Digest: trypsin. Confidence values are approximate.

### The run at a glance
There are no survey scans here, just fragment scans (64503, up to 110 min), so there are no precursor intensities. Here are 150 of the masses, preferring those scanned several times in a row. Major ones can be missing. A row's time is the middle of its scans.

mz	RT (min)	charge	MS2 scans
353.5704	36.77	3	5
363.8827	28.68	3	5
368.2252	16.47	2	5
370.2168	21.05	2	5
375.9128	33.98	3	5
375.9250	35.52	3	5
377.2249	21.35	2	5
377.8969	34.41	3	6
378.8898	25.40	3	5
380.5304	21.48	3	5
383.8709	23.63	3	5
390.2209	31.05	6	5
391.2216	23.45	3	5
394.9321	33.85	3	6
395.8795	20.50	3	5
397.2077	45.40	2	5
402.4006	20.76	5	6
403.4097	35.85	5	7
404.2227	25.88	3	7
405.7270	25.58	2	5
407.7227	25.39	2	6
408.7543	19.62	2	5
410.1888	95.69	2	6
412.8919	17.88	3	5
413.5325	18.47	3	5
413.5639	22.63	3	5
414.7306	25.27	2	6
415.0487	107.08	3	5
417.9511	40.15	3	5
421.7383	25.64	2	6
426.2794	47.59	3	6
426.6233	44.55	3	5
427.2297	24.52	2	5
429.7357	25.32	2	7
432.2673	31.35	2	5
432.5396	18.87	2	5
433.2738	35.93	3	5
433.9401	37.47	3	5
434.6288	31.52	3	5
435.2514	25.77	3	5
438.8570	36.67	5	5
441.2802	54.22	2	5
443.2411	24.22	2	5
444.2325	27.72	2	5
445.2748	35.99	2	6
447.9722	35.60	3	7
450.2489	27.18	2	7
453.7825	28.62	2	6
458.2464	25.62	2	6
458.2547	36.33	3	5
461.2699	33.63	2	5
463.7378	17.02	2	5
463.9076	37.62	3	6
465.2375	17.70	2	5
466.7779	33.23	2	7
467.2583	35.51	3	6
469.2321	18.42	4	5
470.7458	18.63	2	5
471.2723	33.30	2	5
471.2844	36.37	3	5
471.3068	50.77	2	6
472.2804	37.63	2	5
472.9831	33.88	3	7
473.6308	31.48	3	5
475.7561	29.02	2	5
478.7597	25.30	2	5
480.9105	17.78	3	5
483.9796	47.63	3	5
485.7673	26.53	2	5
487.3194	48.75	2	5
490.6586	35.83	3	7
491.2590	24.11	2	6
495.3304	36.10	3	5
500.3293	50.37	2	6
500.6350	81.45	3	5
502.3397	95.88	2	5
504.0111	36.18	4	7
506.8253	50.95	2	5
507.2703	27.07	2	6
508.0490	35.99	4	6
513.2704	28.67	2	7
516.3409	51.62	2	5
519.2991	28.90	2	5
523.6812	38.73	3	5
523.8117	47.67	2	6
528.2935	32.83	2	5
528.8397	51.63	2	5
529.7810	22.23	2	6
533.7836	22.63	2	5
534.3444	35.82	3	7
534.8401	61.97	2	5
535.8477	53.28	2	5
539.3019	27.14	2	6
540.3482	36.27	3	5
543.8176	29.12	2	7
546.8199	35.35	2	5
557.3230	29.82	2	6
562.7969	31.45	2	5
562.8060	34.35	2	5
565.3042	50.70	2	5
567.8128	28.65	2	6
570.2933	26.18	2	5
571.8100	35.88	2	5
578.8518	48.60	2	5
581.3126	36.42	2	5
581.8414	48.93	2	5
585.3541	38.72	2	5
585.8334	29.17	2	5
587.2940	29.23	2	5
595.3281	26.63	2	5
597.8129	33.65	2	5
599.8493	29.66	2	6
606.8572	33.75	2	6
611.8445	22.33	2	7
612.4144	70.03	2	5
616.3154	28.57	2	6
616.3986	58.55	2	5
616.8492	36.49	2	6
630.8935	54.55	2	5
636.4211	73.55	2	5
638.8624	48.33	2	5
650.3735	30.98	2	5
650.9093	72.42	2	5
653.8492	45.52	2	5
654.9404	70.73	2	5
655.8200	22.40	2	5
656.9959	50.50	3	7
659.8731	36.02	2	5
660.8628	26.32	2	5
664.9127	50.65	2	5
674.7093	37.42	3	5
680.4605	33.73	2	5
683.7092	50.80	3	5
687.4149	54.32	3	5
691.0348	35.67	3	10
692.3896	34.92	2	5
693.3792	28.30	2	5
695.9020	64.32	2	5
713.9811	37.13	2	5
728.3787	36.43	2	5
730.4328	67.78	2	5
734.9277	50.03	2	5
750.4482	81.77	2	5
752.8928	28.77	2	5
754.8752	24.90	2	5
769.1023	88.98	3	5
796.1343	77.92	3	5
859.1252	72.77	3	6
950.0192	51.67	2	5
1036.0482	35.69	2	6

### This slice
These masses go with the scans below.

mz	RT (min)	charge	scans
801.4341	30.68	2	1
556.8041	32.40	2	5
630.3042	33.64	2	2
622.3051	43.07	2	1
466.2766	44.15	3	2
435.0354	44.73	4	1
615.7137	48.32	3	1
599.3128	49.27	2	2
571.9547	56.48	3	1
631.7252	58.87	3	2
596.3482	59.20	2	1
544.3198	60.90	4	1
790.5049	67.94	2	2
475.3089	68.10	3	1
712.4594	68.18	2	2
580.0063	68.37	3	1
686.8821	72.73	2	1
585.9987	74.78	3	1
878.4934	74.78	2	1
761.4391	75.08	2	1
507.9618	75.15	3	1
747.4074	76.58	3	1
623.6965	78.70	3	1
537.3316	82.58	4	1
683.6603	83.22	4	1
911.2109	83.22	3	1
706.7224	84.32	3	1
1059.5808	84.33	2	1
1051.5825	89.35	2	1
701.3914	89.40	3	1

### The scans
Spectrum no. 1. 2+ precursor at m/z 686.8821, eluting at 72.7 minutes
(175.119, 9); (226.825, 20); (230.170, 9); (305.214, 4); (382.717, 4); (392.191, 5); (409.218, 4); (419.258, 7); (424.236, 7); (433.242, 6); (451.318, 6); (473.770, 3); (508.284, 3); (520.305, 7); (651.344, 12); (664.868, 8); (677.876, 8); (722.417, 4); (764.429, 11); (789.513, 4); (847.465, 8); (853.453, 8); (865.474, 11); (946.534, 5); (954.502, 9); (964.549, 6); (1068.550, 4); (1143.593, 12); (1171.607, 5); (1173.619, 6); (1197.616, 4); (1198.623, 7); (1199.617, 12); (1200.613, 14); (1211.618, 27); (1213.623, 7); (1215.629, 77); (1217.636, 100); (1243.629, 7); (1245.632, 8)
Proposed peptides:
- [+304.2071]-NTMLTVFSR, probability 99%
Fragment assignments: 175.119 y1, 409.218 y3, 508.284 y4, 722.417 y6, 853.453 y7, 954.502 y8, 419.258 b1, 520.305 b2, 651.344 b3, 764.429 b4, 865.474 b5, 964.549 b6, 392.191 y3-NH3, 847.465 b5-H2O, 946.534 b6-H2O, 677.876 parent-H2O 2+, 305.214 whole tag

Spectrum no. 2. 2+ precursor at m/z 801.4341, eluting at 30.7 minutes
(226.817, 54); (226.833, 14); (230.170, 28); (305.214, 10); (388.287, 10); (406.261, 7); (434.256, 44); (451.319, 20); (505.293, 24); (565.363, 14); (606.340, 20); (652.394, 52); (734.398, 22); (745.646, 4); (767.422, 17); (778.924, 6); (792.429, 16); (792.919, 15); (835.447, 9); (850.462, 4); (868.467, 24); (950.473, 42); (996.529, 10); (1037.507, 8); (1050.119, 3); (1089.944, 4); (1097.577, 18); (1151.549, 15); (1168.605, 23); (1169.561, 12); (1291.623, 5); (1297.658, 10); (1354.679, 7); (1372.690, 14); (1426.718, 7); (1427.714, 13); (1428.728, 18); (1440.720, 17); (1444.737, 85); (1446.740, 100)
Proposed peptides:
- [+304.2071]-EATQTDSNK[+304.2071], probability 99%
Fragment assignments: 451.319 y1, 565.363 y2, 652.394 y3, 767.422 y4, 868.467 y5, 996.529 y6, 1097.577 y7, 1168.605 y8, 434.256 b1, 505.293 b2, 606.340 b3, 734.398 b4, 835.447 b5, 950.473 b6, 1037.507 b7, 1151.549 b8, 850.462 y5-H2O, 406.261 a1, 792.429 parent-H2O 2+, 792.919 parent-NH3 2+, 305.214 whole tag

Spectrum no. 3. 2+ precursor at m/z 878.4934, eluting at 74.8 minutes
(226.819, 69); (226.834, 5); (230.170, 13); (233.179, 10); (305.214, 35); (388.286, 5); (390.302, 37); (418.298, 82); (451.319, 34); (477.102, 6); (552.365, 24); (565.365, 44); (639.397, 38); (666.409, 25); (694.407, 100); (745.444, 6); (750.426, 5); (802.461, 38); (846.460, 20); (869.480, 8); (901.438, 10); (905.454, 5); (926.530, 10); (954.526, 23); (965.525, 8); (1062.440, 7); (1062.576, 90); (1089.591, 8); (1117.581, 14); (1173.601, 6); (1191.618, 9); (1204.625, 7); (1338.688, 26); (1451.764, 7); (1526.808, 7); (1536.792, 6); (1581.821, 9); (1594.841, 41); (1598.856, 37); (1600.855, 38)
Proposed peptides:
- [+304.2071]-IFEPYYSTK[+304.2071], probability 99%
Fragment assignments: 451.319 y1, 552.365 y2, 639.397 y3, 802.461 y4, 965.525 y5, 1062.576 y6, 1191.618 y7, 1338.688 y8, 418.298 b1, 565.365 b2, 694.407 b3, 954.526 b5, 1117.581 b6, 1204.625 b7, 1173.601 y7-H2O, 390.302 a1, 666.409 a3, 926.530 a5, 1089.591 a6, 869.480 parent-H2O 2+, 305.214 whole tag

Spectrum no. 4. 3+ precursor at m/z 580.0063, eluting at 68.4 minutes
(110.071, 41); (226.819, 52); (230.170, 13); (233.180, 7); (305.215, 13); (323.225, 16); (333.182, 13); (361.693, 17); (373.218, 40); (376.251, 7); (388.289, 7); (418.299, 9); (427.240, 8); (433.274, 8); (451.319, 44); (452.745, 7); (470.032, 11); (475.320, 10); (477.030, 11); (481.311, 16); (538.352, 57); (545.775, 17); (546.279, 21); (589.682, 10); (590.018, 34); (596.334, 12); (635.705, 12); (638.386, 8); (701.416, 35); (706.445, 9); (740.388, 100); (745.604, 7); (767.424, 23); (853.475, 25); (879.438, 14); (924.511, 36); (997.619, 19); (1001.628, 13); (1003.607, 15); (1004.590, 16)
Proposed peptides:
- [+304.2071]-AGYSGLALYSK[+304.2071], probability 99%
Fragment assignments: 451.319 y1, 538.352 y2, 701.416 y3, 376.251 b1, 433.274 b2, 596.334 b3, 740.388 b5, 853.475 b6, 924.511 b7, 305.215 whole tag

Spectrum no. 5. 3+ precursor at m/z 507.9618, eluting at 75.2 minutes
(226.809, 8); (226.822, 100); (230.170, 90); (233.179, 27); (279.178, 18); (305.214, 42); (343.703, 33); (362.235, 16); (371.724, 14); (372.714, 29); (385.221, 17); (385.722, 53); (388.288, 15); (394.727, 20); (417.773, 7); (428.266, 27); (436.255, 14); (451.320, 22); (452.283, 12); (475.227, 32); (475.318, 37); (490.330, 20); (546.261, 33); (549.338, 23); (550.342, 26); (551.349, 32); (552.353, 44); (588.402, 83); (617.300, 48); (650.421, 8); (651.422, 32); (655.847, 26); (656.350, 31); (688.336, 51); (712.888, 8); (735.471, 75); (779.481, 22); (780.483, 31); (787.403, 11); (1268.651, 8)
Proposed peptides:
- [+304.2071]-GILFVAAAGNER, probability 99%
Fragment assignments: 475.227 y4, 546.261 y5, 617.300 y6, 688.336 y7, 787.403 y8, 362.235 b1, 475.318 b2, 588.402 b3, 735.471 b4, 305.214 whole tag

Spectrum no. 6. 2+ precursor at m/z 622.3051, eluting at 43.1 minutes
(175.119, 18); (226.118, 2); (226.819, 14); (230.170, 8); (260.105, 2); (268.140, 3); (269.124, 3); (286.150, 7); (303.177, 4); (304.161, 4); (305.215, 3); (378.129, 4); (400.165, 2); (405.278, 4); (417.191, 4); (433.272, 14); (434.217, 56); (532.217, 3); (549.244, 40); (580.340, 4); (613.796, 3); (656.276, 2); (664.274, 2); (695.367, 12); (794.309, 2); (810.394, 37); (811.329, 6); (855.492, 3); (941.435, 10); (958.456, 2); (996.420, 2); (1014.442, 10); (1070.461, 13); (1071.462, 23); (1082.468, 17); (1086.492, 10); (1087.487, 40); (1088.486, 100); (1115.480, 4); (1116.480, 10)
Proposed peptides:
- [+304.2071]-QFDDMQR, probability 99%
Fragment assignments: 175.119 y1, 303.177 y2, 434.217 y3, 549.244 y4, 664.274 y5, 433.272 b1, 580.340 b2, 695.367 b3, 810.394 b4, 941.435 b5, 286.150 y2-NH3, 417.191 y3-NH3, 532.217 y4-NH3, 794.309 y6-NH3, 405.278 a1, 613.796 parent-NH3 2+, 260.105 int MQ, 378.129 int FDD, 305.215 whole tag

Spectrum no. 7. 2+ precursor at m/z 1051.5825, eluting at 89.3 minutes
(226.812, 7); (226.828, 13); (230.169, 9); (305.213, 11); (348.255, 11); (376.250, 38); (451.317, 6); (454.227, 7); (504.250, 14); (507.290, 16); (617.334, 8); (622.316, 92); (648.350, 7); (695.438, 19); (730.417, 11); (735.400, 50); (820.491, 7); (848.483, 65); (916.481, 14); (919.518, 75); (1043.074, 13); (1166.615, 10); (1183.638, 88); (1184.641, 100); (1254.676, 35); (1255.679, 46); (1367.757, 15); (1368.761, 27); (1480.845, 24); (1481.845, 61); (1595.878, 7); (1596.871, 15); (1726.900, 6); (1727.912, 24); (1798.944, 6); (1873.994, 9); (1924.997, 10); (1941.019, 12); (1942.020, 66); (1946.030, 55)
Proposed peptides:
- [+304.2071]-AMDLLAPGIGEIIGGSQR, probability 99%
Fragment assignments: 504.250 y5, 617.334 y6, 730.417 y7, 916.481 y9, 1183.638 y12, 1254.676 y13, 1367.757 y14, 1480.845 y15, 1595.878 y16, 1726.900 y17, 376.250 b1, 507.290 b2, 622.316 b3, 735.400 b4, 848.483 b5, 919.518 b6, 1166.615 y12-NH3, 348.255 a1, 820.491 a5, 1043.074 parent-NH3 2+, 454.227 int PGIGE, 305.213 whole tag, 1184.641 y12 13C, 1255.679 y13 13C

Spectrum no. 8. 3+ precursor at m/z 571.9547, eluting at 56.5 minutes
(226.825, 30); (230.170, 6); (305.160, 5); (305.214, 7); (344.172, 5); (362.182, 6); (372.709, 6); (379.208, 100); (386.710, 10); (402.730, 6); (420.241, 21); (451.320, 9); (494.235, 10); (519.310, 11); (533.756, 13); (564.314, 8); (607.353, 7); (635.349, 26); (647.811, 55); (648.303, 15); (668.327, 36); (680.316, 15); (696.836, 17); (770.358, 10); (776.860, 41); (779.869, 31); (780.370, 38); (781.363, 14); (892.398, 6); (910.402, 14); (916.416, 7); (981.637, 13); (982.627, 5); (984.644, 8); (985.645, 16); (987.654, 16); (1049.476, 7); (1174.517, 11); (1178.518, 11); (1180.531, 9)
Proposed peptides:
- [+304.2071]-DVERETWDGFR, probability 99%
Fragment assignments: 379.208 y3, 494.235 y4, 680.316 y5, 781.363 y6, 910.402 y7, 533.756 y8 2+, 647.811 y10 2+, 420.241 b1, 519.310 b2, 402.730 b4 2+, 668.327 b8 2+, 696.836 b9 2+, 305.160 y2-NH3, 362.182 y3-NH3, 892.398 y7-H2O, 1049.476 y8-NH3, 1178.518 y9-NH3, 305.214 whole tag

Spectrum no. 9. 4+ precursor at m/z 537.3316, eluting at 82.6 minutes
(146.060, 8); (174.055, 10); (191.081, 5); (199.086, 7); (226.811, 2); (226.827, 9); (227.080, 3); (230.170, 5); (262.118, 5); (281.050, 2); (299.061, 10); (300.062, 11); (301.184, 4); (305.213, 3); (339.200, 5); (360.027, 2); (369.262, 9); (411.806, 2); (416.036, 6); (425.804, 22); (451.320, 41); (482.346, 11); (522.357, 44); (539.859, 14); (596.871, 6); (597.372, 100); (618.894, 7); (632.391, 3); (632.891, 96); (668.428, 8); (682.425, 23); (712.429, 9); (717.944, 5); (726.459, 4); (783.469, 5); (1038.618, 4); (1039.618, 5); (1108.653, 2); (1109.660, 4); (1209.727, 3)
Proposed peptides: unidentified

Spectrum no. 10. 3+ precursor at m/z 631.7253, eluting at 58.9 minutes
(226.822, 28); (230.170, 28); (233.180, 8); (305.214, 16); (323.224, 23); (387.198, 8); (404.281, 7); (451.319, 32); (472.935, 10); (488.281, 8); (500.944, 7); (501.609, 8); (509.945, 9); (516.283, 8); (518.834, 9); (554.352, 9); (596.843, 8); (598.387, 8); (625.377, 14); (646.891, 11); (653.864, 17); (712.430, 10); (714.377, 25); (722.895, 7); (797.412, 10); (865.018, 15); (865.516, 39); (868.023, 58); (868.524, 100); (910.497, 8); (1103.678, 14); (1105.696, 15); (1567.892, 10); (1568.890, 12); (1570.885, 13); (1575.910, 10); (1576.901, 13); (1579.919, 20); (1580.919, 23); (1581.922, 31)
Proposed peptides:
- [+304.2071]-GLK[+304.2071]EAANFK[+304.2071] as its M+3 isotope, probability 70%
Fragment assignments: 451.319 y1, 598.387 y2, 712.430 y3, 518.834 b4 2+, 554.352 b5 2+, 646.891 b7 2+, 305.214 whole tag

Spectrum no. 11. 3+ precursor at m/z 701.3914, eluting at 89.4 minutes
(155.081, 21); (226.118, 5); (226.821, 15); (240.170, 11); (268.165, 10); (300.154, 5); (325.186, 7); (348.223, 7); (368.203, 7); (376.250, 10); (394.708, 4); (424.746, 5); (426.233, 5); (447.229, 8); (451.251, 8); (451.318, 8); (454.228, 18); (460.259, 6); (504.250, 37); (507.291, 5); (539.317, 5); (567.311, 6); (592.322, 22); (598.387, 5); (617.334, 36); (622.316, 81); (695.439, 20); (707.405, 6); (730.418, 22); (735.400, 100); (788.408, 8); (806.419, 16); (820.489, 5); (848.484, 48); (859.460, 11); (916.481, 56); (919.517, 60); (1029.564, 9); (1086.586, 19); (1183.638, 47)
Same neutral mass as scan 7, at another charge and at about the same time. Shared peaks include scan 7's b4, b5, b6, y5, y6, y7, y9 and y12.
Proposed peptides:
- [+304.2071]-AMDLLAPGIGEIIGGSQR, probability 99%
Fragment assignments: 447.229 y4, 504.250 y5, 617.334 y6, 730.418 y7, 859.460 y8, 916.481 y9, 1029.564 y10, 1086.586 y11, 1183.638 y12, 592.322 y12 2+, 376.250 b1, 507.291 b2, 622.316 b3, 735.400 b4, 848.484 b5, 919.517 b6, 707.405 a4, 820.489 a5, 155.081 int PG, 226.118 int APG, 268.165 int PGI, 300.154 int IGE, 325.186 int PGIG, 454.228 int PGIGE, 567.311 int PGIGEI

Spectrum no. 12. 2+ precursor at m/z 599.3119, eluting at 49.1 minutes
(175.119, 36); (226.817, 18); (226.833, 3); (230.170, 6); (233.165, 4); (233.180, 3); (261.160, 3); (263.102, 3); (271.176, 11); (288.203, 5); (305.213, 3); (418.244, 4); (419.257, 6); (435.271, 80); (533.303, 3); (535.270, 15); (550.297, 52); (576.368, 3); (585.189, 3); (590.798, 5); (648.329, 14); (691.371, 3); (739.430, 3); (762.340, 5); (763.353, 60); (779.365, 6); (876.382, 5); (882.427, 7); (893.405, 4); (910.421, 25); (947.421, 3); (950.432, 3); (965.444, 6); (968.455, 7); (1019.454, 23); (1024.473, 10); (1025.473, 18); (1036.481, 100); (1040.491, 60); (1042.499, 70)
Proposed peptides:
- [+304.2071]-NNDDFLR, probability 99%
Fragment assignments: 175.119 y1, 288.203 y2, 435.271 y3, 550.297 y4, 779.365 y6, 419.257 b1, 533.303 b2, 648.329 b3, 763.353 b4, 910.421 b5, 271.176 y2-NH3, 418.244 y3-NH3, 762.340 y6-NH3, 882.427 a5, 590.798 parent-NH3 2+, 233.165 int FL-CO, 261.160 int FL, 263.102 int DF, 305.213 whole tag

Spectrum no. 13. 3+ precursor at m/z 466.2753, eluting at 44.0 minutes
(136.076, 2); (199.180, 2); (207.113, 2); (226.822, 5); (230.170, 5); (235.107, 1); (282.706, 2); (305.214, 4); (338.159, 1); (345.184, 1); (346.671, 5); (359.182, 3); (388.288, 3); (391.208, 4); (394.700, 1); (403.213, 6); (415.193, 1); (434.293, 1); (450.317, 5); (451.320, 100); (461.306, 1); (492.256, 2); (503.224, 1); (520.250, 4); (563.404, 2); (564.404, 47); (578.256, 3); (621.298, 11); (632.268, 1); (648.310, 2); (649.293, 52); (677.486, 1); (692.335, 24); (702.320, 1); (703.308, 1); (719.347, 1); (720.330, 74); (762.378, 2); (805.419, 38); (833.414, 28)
Proposed peptides:
- AYREEAIIK[+304.2071], probability 99%
Fragment assignments: 451.320 y1, 564.404 y2, 282.706 y2 2+, 677.486 y3, 235.107 b2, 391.208 b3, 520.250 b4, 649.293 b5, 720.330 b6, 833.414 b7, 434.293 y1-NH3, 503.224 b4-NH3, 632.268 b5-NH3, 702.320 b6-H2O, 703.308 b6-NH3, 207.113 a2, 492.256 a4, 621.298 a5, 692.335 a6, 805.419 a7, 415.193 int REE, 578.256 int YREE, 136.076 immonium Y, 305.214 whole tag

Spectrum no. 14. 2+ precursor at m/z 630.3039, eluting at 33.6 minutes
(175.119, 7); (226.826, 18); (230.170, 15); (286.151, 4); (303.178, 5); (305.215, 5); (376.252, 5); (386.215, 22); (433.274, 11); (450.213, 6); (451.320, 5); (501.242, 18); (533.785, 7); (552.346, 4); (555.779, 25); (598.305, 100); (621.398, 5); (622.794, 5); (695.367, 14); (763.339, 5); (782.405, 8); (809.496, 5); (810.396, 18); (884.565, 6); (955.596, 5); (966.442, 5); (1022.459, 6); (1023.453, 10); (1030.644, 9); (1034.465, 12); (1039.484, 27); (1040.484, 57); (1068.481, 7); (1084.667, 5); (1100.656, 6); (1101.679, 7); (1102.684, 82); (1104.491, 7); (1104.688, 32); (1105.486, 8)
Relative to scan 6, this peptide measures about 16.00 Da heavier. Shared peaks include that scan's b1, b3, b4, y1 and y2. Shifted by that mass: scan 6's y3 to 450.213.
Proposed peptides:
- [+304.2071]-QFDDM[+15.9949]QR, probability 90%
Fragment assignments: 175.119 y1, 303.178 y2, 450.213 y3, 433.274 b1, 695.367 b3, 810.396 b4, 286.151 y2-NH3, 386.215 y3-CH4SO, 501.242 y4-CH4SO, 763.339 y6-CH4SO, 552.346 a2, 782.405 a4, 598.305 parent-CH4SO 2+, 305.215 whole tag

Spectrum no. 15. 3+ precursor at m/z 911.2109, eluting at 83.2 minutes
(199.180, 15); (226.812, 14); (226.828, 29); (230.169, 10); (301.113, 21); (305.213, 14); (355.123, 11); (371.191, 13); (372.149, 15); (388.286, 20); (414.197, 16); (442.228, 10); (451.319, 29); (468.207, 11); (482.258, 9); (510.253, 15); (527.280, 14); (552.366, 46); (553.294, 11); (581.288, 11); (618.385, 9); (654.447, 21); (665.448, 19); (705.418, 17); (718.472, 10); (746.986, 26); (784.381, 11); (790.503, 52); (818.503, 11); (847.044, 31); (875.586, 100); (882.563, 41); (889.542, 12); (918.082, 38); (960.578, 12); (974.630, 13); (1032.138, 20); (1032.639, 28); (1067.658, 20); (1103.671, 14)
Proposed peptides:
- LLDNAAADLAAISGQK[+304.2071]PLITK[+304.2071], probability 99%
Fragment assignments: 451.319 y1, 552.366 y2, 665.448 y3, 875.586 y5, 654.447 y6 2+, 718.472 y7 2+, 746.986 y8 2+, 790.503 y9 2+, 847.044 y10 2+, 882.563 y11 2+, 918.082 y12 2+, 974.630 y13 2+, 1032.138 y14 2+, 1067.658 y15 2+, 527.280 b5, 784.381 b8, 510.253 b5-NH3, 581.288 b6-NH3, 199.180 a2, 301.113 int DNA, 371.191 int AADL, 372.149 int DNAA, 414.197 int LDNA, 618.385 int GQK[+304.2071], 705.418 int SGQK[+304.2071], 305.213 whole tag, 1032.639 y14 2+ 13C

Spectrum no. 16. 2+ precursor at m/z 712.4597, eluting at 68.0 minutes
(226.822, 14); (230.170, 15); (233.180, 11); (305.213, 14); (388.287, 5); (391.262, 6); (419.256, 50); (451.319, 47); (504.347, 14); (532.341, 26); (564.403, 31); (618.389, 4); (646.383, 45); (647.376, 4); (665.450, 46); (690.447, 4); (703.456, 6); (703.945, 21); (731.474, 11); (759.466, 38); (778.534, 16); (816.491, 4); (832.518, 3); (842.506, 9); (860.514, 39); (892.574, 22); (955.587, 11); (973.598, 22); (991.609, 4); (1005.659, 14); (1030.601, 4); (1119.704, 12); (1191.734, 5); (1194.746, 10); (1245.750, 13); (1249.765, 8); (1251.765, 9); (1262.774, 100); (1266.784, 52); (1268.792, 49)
Proposed peptides:
- [+304.2071]-NINLTLK[+304.2071], probability 99%
Fragment assignments: 451.319 y1, 564.403 y2, 665.450 y3, 778.534 y4, 892.574 y5, 1005.659 y6, 419.256 b1, 532.341 b2, 646.383 b3, 759.466 b4, 860.514 b5, 973.598 b6, 842.506 b5-H2O, 955.587 b6-H2O, 391.262 a1, 504.347 a2, 618.389 a3, 731.474 a4, 832.518 a5, 703.456 parent-H2O 2+, 703.945 parent-NH3 2+, 305.213 whole tag

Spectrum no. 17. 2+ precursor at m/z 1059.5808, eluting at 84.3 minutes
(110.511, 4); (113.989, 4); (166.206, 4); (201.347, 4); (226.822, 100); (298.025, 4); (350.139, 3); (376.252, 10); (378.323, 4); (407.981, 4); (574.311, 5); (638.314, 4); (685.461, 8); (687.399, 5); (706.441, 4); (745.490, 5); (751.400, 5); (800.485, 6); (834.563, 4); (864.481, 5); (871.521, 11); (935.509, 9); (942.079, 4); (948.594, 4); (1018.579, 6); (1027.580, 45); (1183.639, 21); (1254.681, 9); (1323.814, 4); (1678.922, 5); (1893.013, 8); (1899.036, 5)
Relative to scan 11, this peptide measures about 15.99 Da heavier. Recurring here: scan 11's b1 and y12. Shifted by that mass: that scan's b3 to 638.314, b4 to 751.400, b5 to 864.481.
Proposed peptides:
- [+304.2071]-AM[+15.9949]DLLAPGIGEIIGGSQR, probability 90%
Fragment assignments: 1183.639 y12, 1254.681 y13, 376.252 b1, 638.314 b3, 751.400 b4, 864.481 b5, 1678.922 y17-CH4SO, 574.311 b3-CH4SO, 687.399 b4-CH4SO, 800.485 b5-CH4SO, 871.521 b6-CH4SO, 1027.580 parent-CH4SO 2+

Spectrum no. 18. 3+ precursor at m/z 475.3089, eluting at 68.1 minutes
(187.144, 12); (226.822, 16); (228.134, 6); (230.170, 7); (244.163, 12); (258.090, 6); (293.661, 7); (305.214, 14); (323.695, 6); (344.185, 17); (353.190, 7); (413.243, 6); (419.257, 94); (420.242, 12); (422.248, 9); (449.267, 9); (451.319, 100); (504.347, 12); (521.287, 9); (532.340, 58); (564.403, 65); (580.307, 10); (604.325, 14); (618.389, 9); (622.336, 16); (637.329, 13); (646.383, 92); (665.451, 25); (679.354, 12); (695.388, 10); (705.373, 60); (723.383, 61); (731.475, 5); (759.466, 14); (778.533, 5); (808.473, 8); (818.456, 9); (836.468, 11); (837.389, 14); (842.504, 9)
Same neutral mass as scan 16, in a different charge state and at about the same time. Recurring here: that scan's b1, b2, b3, b4, y1, y2, y3 and y4.
Proposed peptides:
- [+304.2071]-NINLTLK[+304.2071], probability 99%
Fragment assignments: 451.319 y1, 564.403 y2, 665.451 y3, 778.533 y4, 419.257 b1, 532.340 b2, 646.383 b3, 759.466 b4, 842.504 b5-H2O, 504.347 a2, 618.389 a3, 731.475 a4, 228.134 int IN, 305.214 whole tag

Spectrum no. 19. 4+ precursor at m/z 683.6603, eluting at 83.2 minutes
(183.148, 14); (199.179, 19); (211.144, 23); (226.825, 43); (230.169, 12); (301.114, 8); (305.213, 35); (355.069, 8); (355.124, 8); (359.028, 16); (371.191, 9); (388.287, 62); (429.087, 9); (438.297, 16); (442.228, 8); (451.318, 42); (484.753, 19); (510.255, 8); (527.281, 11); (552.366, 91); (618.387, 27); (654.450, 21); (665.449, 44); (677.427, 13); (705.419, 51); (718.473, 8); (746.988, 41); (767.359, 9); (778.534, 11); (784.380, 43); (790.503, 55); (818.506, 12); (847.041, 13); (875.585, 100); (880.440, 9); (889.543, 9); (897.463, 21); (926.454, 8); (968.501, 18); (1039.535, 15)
The same neutral mass as scan 15, in a different charge state and at about the same time. Shared peaks include that scan's y2, y3, y5, y6 2+, y7 2+, y8 2+, y9 2+ and y10 2+.
Proposed peptides:
- LLDNAAADLAAISGQK[+304.2071]PLITK[+304.2071], probability 99%
Fragment assignments: 451.318 y1, 552.366 y2, 665.449 y3, 778.534 y4, 875.585 y5, 438.297 y5 2+, 654.450 y6 2+, 718.473 y7 2+, 746.988 y8 2+, 790.503 y9 2+, 847.041 y10 2+, 527.281 b5, 784.380 b8, 897.463 b9, 968.501 b10, 1039.535 b11, 510.255 b5-NH3, 767.359 b8-NH3, 880.440 b9-NH3, 199.179 a2, 183.148 int PL-CO, 211.144 int PL, 301.114 int DNA, 371.191 int AADL, 618.387 int GQK[+304.2071], 705.419 int SGQK[+304.2071], 305.213 whole tag

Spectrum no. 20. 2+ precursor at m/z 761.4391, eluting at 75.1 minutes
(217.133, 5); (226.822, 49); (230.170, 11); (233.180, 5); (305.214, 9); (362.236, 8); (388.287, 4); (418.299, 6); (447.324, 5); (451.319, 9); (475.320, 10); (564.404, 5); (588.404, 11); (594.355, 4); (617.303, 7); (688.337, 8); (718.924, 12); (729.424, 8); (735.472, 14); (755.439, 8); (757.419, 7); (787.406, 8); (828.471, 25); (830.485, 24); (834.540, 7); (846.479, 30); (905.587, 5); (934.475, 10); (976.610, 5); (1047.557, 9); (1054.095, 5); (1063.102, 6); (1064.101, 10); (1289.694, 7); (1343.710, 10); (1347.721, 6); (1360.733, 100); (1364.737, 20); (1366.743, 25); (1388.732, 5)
Same neutral mass as scan 5, at another charge and at about the same time. Shared peaks include that scan's b1, b2, b3, b4, y6, y7 and y8.
Proposed peptides:
- [+304.2071]-GILFVAAAGNER, probability 99%
Fragment assignments: 617.303 y6, 688.337 y7, 787.406 y8, 934.475 y9, 1047.557 y10, 362.236 b1, 475.320 b2, 588.404 b3, 735.472 b4, 834.540 b5, 976.610 b7, 447.324 a2, 305.214 whole tag

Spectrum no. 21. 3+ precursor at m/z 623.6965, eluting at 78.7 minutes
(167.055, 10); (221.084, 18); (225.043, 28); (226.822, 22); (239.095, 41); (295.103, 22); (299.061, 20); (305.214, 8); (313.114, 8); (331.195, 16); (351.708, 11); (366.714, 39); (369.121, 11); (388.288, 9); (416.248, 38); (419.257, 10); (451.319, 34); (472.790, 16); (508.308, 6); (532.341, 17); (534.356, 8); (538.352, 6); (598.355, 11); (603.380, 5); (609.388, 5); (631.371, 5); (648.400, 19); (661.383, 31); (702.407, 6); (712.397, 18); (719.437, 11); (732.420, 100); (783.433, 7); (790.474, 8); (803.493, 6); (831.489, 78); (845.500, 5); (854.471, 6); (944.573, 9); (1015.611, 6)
Proposed peptides:
- [+304.2071]-NIEAVLAAANM[+15.9949]K[+304.2071], probability 99%
Fragment assignments: 451.319 y1, 598.355 y2, 712.397 y3, 783.433 y4, 854.471 y5, 419.257 b1, 532.341 b2, 661.383 b3, 732.420 b4, 831.489 b5, 944.573 b6, 1015.611 b7, 534.356 y2-CH4SO, 648.400 y3-CH4SO, 719.437 y4-CH4SO, 790.474 y5-CH4SO, 803.493 a5, 305.214 whole tag

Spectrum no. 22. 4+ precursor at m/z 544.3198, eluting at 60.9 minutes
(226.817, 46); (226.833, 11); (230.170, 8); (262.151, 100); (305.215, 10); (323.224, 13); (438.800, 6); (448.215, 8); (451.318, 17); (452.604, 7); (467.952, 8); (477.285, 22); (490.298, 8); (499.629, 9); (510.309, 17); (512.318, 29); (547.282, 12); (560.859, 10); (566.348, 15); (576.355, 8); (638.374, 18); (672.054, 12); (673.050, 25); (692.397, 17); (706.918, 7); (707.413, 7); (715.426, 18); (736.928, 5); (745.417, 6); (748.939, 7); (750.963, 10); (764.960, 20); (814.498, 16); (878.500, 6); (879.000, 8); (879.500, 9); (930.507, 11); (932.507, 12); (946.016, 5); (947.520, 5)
Proposed peptides:
- [+304.2071]-K[+304.2071]RPFYQ[+0.9840]VVVADSR, probability 50%
Fragment assignments: 262.151 y2, 448.215 y4, 547.282 y5, 745.417 y7, 715.426 b6 2+, 477.285 b6 3+, 764.960 b7 2+, 510.309 b7 3+, 814.498 b8 2+, 576.355 b9 3+, 638.374 b11 3+, 438.800 b2-NH3 2+, 560.859 b4-NH3 2+, 706.918 b6-NH3 2+, 305.215 whole tag

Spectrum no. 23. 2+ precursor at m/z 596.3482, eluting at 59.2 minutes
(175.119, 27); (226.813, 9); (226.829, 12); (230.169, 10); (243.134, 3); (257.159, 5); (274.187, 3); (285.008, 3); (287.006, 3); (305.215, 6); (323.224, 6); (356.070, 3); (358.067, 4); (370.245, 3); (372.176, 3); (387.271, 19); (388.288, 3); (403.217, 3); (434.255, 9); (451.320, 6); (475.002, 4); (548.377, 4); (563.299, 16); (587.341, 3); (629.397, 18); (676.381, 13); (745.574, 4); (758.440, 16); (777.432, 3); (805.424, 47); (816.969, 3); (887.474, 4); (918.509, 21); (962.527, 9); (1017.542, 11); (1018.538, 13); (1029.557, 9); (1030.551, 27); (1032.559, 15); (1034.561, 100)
Proposed peptides:
- [+304.2071]-EELELVR, probability 99%
Fragment assignments: 175.119 y1, 274.187 y2, 387.271 y3, 629.397 y5, 758.440 y6, 434.255 b1, 563.299 b2, 676.381 b3, 805.424 b4, 918.509 b5, 257.159 y2-NH3, 370.245 y3-NH3, 777.432 a4, 587.341 parent-H2O 2+, 243.134 int EL, 372.176 int ELE, 305.215 whole tag

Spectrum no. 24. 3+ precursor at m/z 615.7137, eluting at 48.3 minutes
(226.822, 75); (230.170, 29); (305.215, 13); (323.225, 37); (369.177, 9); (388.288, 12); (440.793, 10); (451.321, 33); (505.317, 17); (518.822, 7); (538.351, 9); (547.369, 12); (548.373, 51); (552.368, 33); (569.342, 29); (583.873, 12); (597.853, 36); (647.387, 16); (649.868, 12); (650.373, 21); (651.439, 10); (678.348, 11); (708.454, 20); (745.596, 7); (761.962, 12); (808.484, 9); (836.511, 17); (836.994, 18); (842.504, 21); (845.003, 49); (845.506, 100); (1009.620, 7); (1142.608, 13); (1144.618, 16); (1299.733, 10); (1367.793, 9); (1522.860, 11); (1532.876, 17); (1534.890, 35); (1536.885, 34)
Proposed peptides:
- [+304.2071]-AAYLLSLTGTVK[+304.2071], probability 30%
Fragment assignments: 451.321 y1, 651.439 y3, 708.454 y4, 1009.620 y7, 505.317 y7 2+, 836.511 b5, 305.215 whole tag

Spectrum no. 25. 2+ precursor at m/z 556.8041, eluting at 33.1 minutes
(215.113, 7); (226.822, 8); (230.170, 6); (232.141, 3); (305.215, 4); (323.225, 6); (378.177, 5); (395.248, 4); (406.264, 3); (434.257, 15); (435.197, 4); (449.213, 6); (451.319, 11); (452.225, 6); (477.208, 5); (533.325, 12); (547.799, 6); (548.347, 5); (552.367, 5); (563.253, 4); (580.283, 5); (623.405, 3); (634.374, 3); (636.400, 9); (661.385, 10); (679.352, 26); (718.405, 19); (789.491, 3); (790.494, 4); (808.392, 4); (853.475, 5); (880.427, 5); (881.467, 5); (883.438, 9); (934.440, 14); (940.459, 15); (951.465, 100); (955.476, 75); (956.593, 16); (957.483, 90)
Proposed peptides:
- [+304.2071]-EVQGYGR, probability 99%
Fragment assignments: 232.141 y2, 452.225 y4, 580.283 y5, 679.352 y6, 434.257 b1, 533.325 b2, 661.385 b3, 718.405 b4, 881.467 b5, 215.113 y2-NH3, 378.177 y3-NH3, 435.197 y4-NH3, 563.253 y5-NH3, 406.264 a1, 853.475 a5, 547.799 parent-H2O 2+, 305.215 whole tag

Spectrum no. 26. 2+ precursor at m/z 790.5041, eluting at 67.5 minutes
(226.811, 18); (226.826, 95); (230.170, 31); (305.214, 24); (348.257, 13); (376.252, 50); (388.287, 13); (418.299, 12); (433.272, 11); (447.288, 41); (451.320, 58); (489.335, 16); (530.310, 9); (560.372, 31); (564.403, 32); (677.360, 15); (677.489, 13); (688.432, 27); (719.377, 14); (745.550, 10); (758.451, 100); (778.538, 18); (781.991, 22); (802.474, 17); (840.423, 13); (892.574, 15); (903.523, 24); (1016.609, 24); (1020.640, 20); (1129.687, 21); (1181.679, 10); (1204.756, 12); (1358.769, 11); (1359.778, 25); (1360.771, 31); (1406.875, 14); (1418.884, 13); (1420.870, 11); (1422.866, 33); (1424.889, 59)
Proposed peptides:
- [+304.2071]-AALQNTILK[+304.2071], probability 99%
Fragment assignments: 451.320 y1, 564.403 y2, 677.489 y3, 778.538 y4, 892.574 y5, 1020.640 y6, 1204.756 y8, 376.252 b1, 447.288 b2, 560.372 b3, 688.432 b4, 802.474 b5, 903.523 b6, 1016.609 b7, 1129.687 b8, 348.257 a1, 781.991 parent-NH3 2+, 305.214 whole tag

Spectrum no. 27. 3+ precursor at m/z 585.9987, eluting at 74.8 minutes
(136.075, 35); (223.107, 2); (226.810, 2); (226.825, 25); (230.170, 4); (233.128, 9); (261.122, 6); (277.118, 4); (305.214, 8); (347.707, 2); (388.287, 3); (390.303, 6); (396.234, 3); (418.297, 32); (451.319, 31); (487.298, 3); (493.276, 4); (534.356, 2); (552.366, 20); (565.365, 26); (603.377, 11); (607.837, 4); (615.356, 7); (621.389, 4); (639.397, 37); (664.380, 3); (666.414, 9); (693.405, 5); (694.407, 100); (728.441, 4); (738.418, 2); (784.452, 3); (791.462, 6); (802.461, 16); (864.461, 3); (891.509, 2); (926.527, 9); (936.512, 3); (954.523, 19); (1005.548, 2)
The same neutral mass as scan 3, at another charge and at about the same time. Recurring here: that scan's b1, b2, b3, b5, y1, y2, y3 and y4.
Proposed peptides:
- [+304.2071]-IFEPYYSTK[+304.2071], probability 99%
Fragment assignments: 451.319 y1, 552.366 y2, 639.397 y3, 802.461 y4, 418.297 b1, 565.365 b2, 694.407 b3, 791.462 b4, 954.523 b5, 534.356 y2-H2O, 621.389 y3-H2O, 784.452 y4-H2O, 936.512 b5-H2O, 390.303 a1, 666.414 a3, 926.527 a5, 233.128 int PY-CO, 261.122 int PY, 277.118 int FE, 136.075 immonium Y, 305.214 whole tag

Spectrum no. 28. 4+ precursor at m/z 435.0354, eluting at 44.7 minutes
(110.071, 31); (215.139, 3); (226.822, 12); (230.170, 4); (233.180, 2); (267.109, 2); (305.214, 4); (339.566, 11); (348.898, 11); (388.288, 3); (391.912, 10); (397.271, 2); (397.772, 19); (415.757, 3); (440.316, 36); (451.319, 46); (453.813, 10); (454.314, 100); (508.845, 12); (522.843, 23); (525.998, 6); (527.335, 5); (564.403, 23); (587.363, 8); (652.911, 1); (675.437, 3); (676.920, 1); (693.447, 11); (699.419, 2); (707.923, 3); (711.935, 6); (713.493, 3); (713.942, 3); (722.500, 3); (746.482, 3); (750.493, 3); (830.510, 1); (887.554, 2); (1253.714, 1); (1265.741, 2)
Proposed peptides:
- [+304.2071]-K[+304.2071]GLHEIK[+304.2071], probability 99%
Fragment assignments: 451.319 y1, 564.403 y2, 693.447 y3, 830.510 y4, 415.757 y4 2+, 397.772 b2 2+, 454.314 b3 2+, 522.843 b4 2+, 348.898 b4 3+, 587.363 b5 2+, 391.912 b5 3+, 675.437 y3-H2O, 267.109 int HE, 110.071 immonium H, 305.214 whole tag

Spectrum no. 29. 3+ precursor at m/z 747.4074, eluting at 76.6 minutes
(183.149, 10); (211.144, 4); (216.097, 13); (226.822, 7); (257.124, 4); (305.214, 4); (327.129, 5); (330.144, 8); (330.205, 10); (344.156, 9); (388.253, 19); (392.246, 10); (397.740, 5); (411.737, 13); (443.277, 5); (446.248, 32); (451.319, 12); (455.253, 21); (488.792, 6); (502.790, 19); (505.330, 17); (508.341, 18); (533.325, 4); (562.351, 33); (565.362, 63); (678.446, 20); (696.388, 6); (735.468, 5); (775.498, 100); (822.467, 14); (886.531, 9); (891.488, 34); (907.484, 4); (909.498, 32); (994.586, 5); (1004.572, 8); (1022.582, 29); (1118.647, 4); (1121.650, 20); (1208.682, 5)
Proposed peptides:
- [+304.2071]-LDYPNFWHQGNLK[+304.2071], probability 90%
Fragment assignments: 451.319 y1, 678.446 y3, 735.468 y4, 533.325 b2, 696.388 b3, 907.484 b5, 505.330 a2, 305.214 whole tag
Probably co-isolated: [+304.2071]-SIGPYSLVSQQPLGGK[+304.2071] (3+, m/z 747.10): 508.341 y2, 562.351 b3, 565.362 y3, 775.498 y5, 822.467 b5, 909.498 b6, 1022.582 b7, 1118.647 y8, 1121.650 b8, 1208.682 b9

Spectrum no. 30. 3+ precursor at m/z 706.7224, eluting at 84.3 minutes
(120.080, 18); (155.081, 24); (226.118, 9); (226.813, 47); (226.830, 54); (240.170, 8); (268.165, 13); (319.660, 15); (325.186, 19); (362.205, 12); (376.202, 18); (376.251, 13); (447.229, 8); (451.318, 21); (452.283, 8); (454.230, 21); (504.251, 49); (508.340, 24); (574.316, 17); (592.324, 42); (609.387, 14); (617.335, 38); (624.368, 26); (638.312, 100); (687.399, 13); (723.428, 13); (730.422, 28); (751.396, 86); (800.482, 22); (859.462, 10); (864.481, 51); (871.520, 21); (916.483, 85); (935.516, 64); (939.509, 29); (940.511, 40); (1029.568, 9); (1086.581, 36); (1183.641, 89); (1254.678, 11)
Same neutral mass as scan 17, in a different charge state and at about the same time. The peaks in common include scan 17's b1, b3, b4, b5, y12 and y13.
Proposed peptides:
- [+304.2071]-AM[+15.9949]DLLAPGIGEIIGGSQR, probability 99%
Fragment assignments: 447.229 y4, 504.251 y5, 617.335 y6, 730.422 y7, 859.462 y8, 916.483 y9, 1029.568 y10, 1086.581 y11, 1183.641 y12, 592.324 y12 2+, 1254.678 y13, 376.251 b1, 638.312 b3, 751.396 b4, 864.481 b5, 935.516 b6, 574.316 b3-CH4SO, 687.399 b4-CH4SO, 800.482 b5-CH4SO, 871.520 b6-CH4SO, 155.081 int PG, 226.118 int APG, 268.165 int PGI, 325.186 int PGIG, 454.230 int PGIGE

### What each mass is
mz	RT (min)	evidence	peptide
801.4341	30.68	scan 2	[+304.2071]-EATQTDSNK[+304.2071]
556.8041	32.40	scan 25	[+304.2071]-EVQGYGR
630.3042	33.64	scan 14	[+304.2071]-QFDDM[+15.9949]QR
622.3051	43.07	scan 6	[+304.2071]-QFDDMQR
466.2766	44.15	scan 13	AYREEAIIK[+304.2071]
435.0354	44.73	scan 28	[+304.2071]-K[+304.2071]GLHEIK[+304.2071]
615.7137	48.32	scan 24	[+304.2071]-AAYLLSLTGTVK[+304.2071] (only a guess)
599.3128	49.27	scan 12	[+304.2071]-NNDDFLR
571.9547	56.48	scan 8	[+304.2071]-DVERETWDGFR
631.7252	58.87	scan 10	[+304.2071]-GLK[+304.2071]EAANFK[+304.2071] as its M+3 isotope (uncertain)
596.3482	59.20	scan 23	[+304.2071]-EELELVR
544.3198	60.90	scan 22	[+304.2071]-K[+304.2071]RPFYQ[+0.9840]VVVADSR (only a guess)
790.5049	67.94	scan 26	[+304.2071]-AALQNTILK[+304.2071]
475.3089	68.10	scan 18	[+304.2071]-NINLTLK[+304.2071]
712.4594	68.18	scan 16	[+304.2071]-NINLTLK[+304.2071]
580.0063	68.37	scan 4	[+304.2071]-AGYSGLALYSK[+304.2071]
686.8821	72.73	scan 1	[+304.2071]-NTMLTVFSR
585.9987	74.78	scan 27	[+304.2071]-IFEPYYSTK[+304.2071]
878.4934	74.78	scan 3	[+304.2071]-IFEPYYSTK[+304.2071]
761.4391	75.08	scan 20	[+304.2071]-GILFVAAAGNER
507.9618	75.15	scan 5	[+304.2071]-GILFVAAAGNER
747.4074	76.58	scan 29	[+304.2071]-LDYPNFWHQGNLK[+304.2071]
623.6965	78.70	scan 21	[+304.2071]-NIEAVLAAANM[+15.9949]K[+304.2071]
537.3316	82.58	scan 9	not assigned
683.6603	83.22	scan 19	LLDNAAADLAAISGQK[+304.2071]PLITK[+304.2071]
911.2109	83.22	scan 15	LLDNAAADLAAISGQK[+304.2071]PLITK[+304.2071]
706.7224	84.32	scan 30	[+304.2071]-AM[+15.9949]DLLAPGIGEIIGGSQR
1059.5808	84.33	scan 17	[+304.2071]-AM[+15.9949]DLLAPGIGEIIGGSQR
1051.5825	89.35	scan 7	[+304.2071]-AMDLLAPGIGEIIGGSQR
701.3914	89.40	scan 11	[+304.2071]-AMDLLAPGIGEIIGGSQR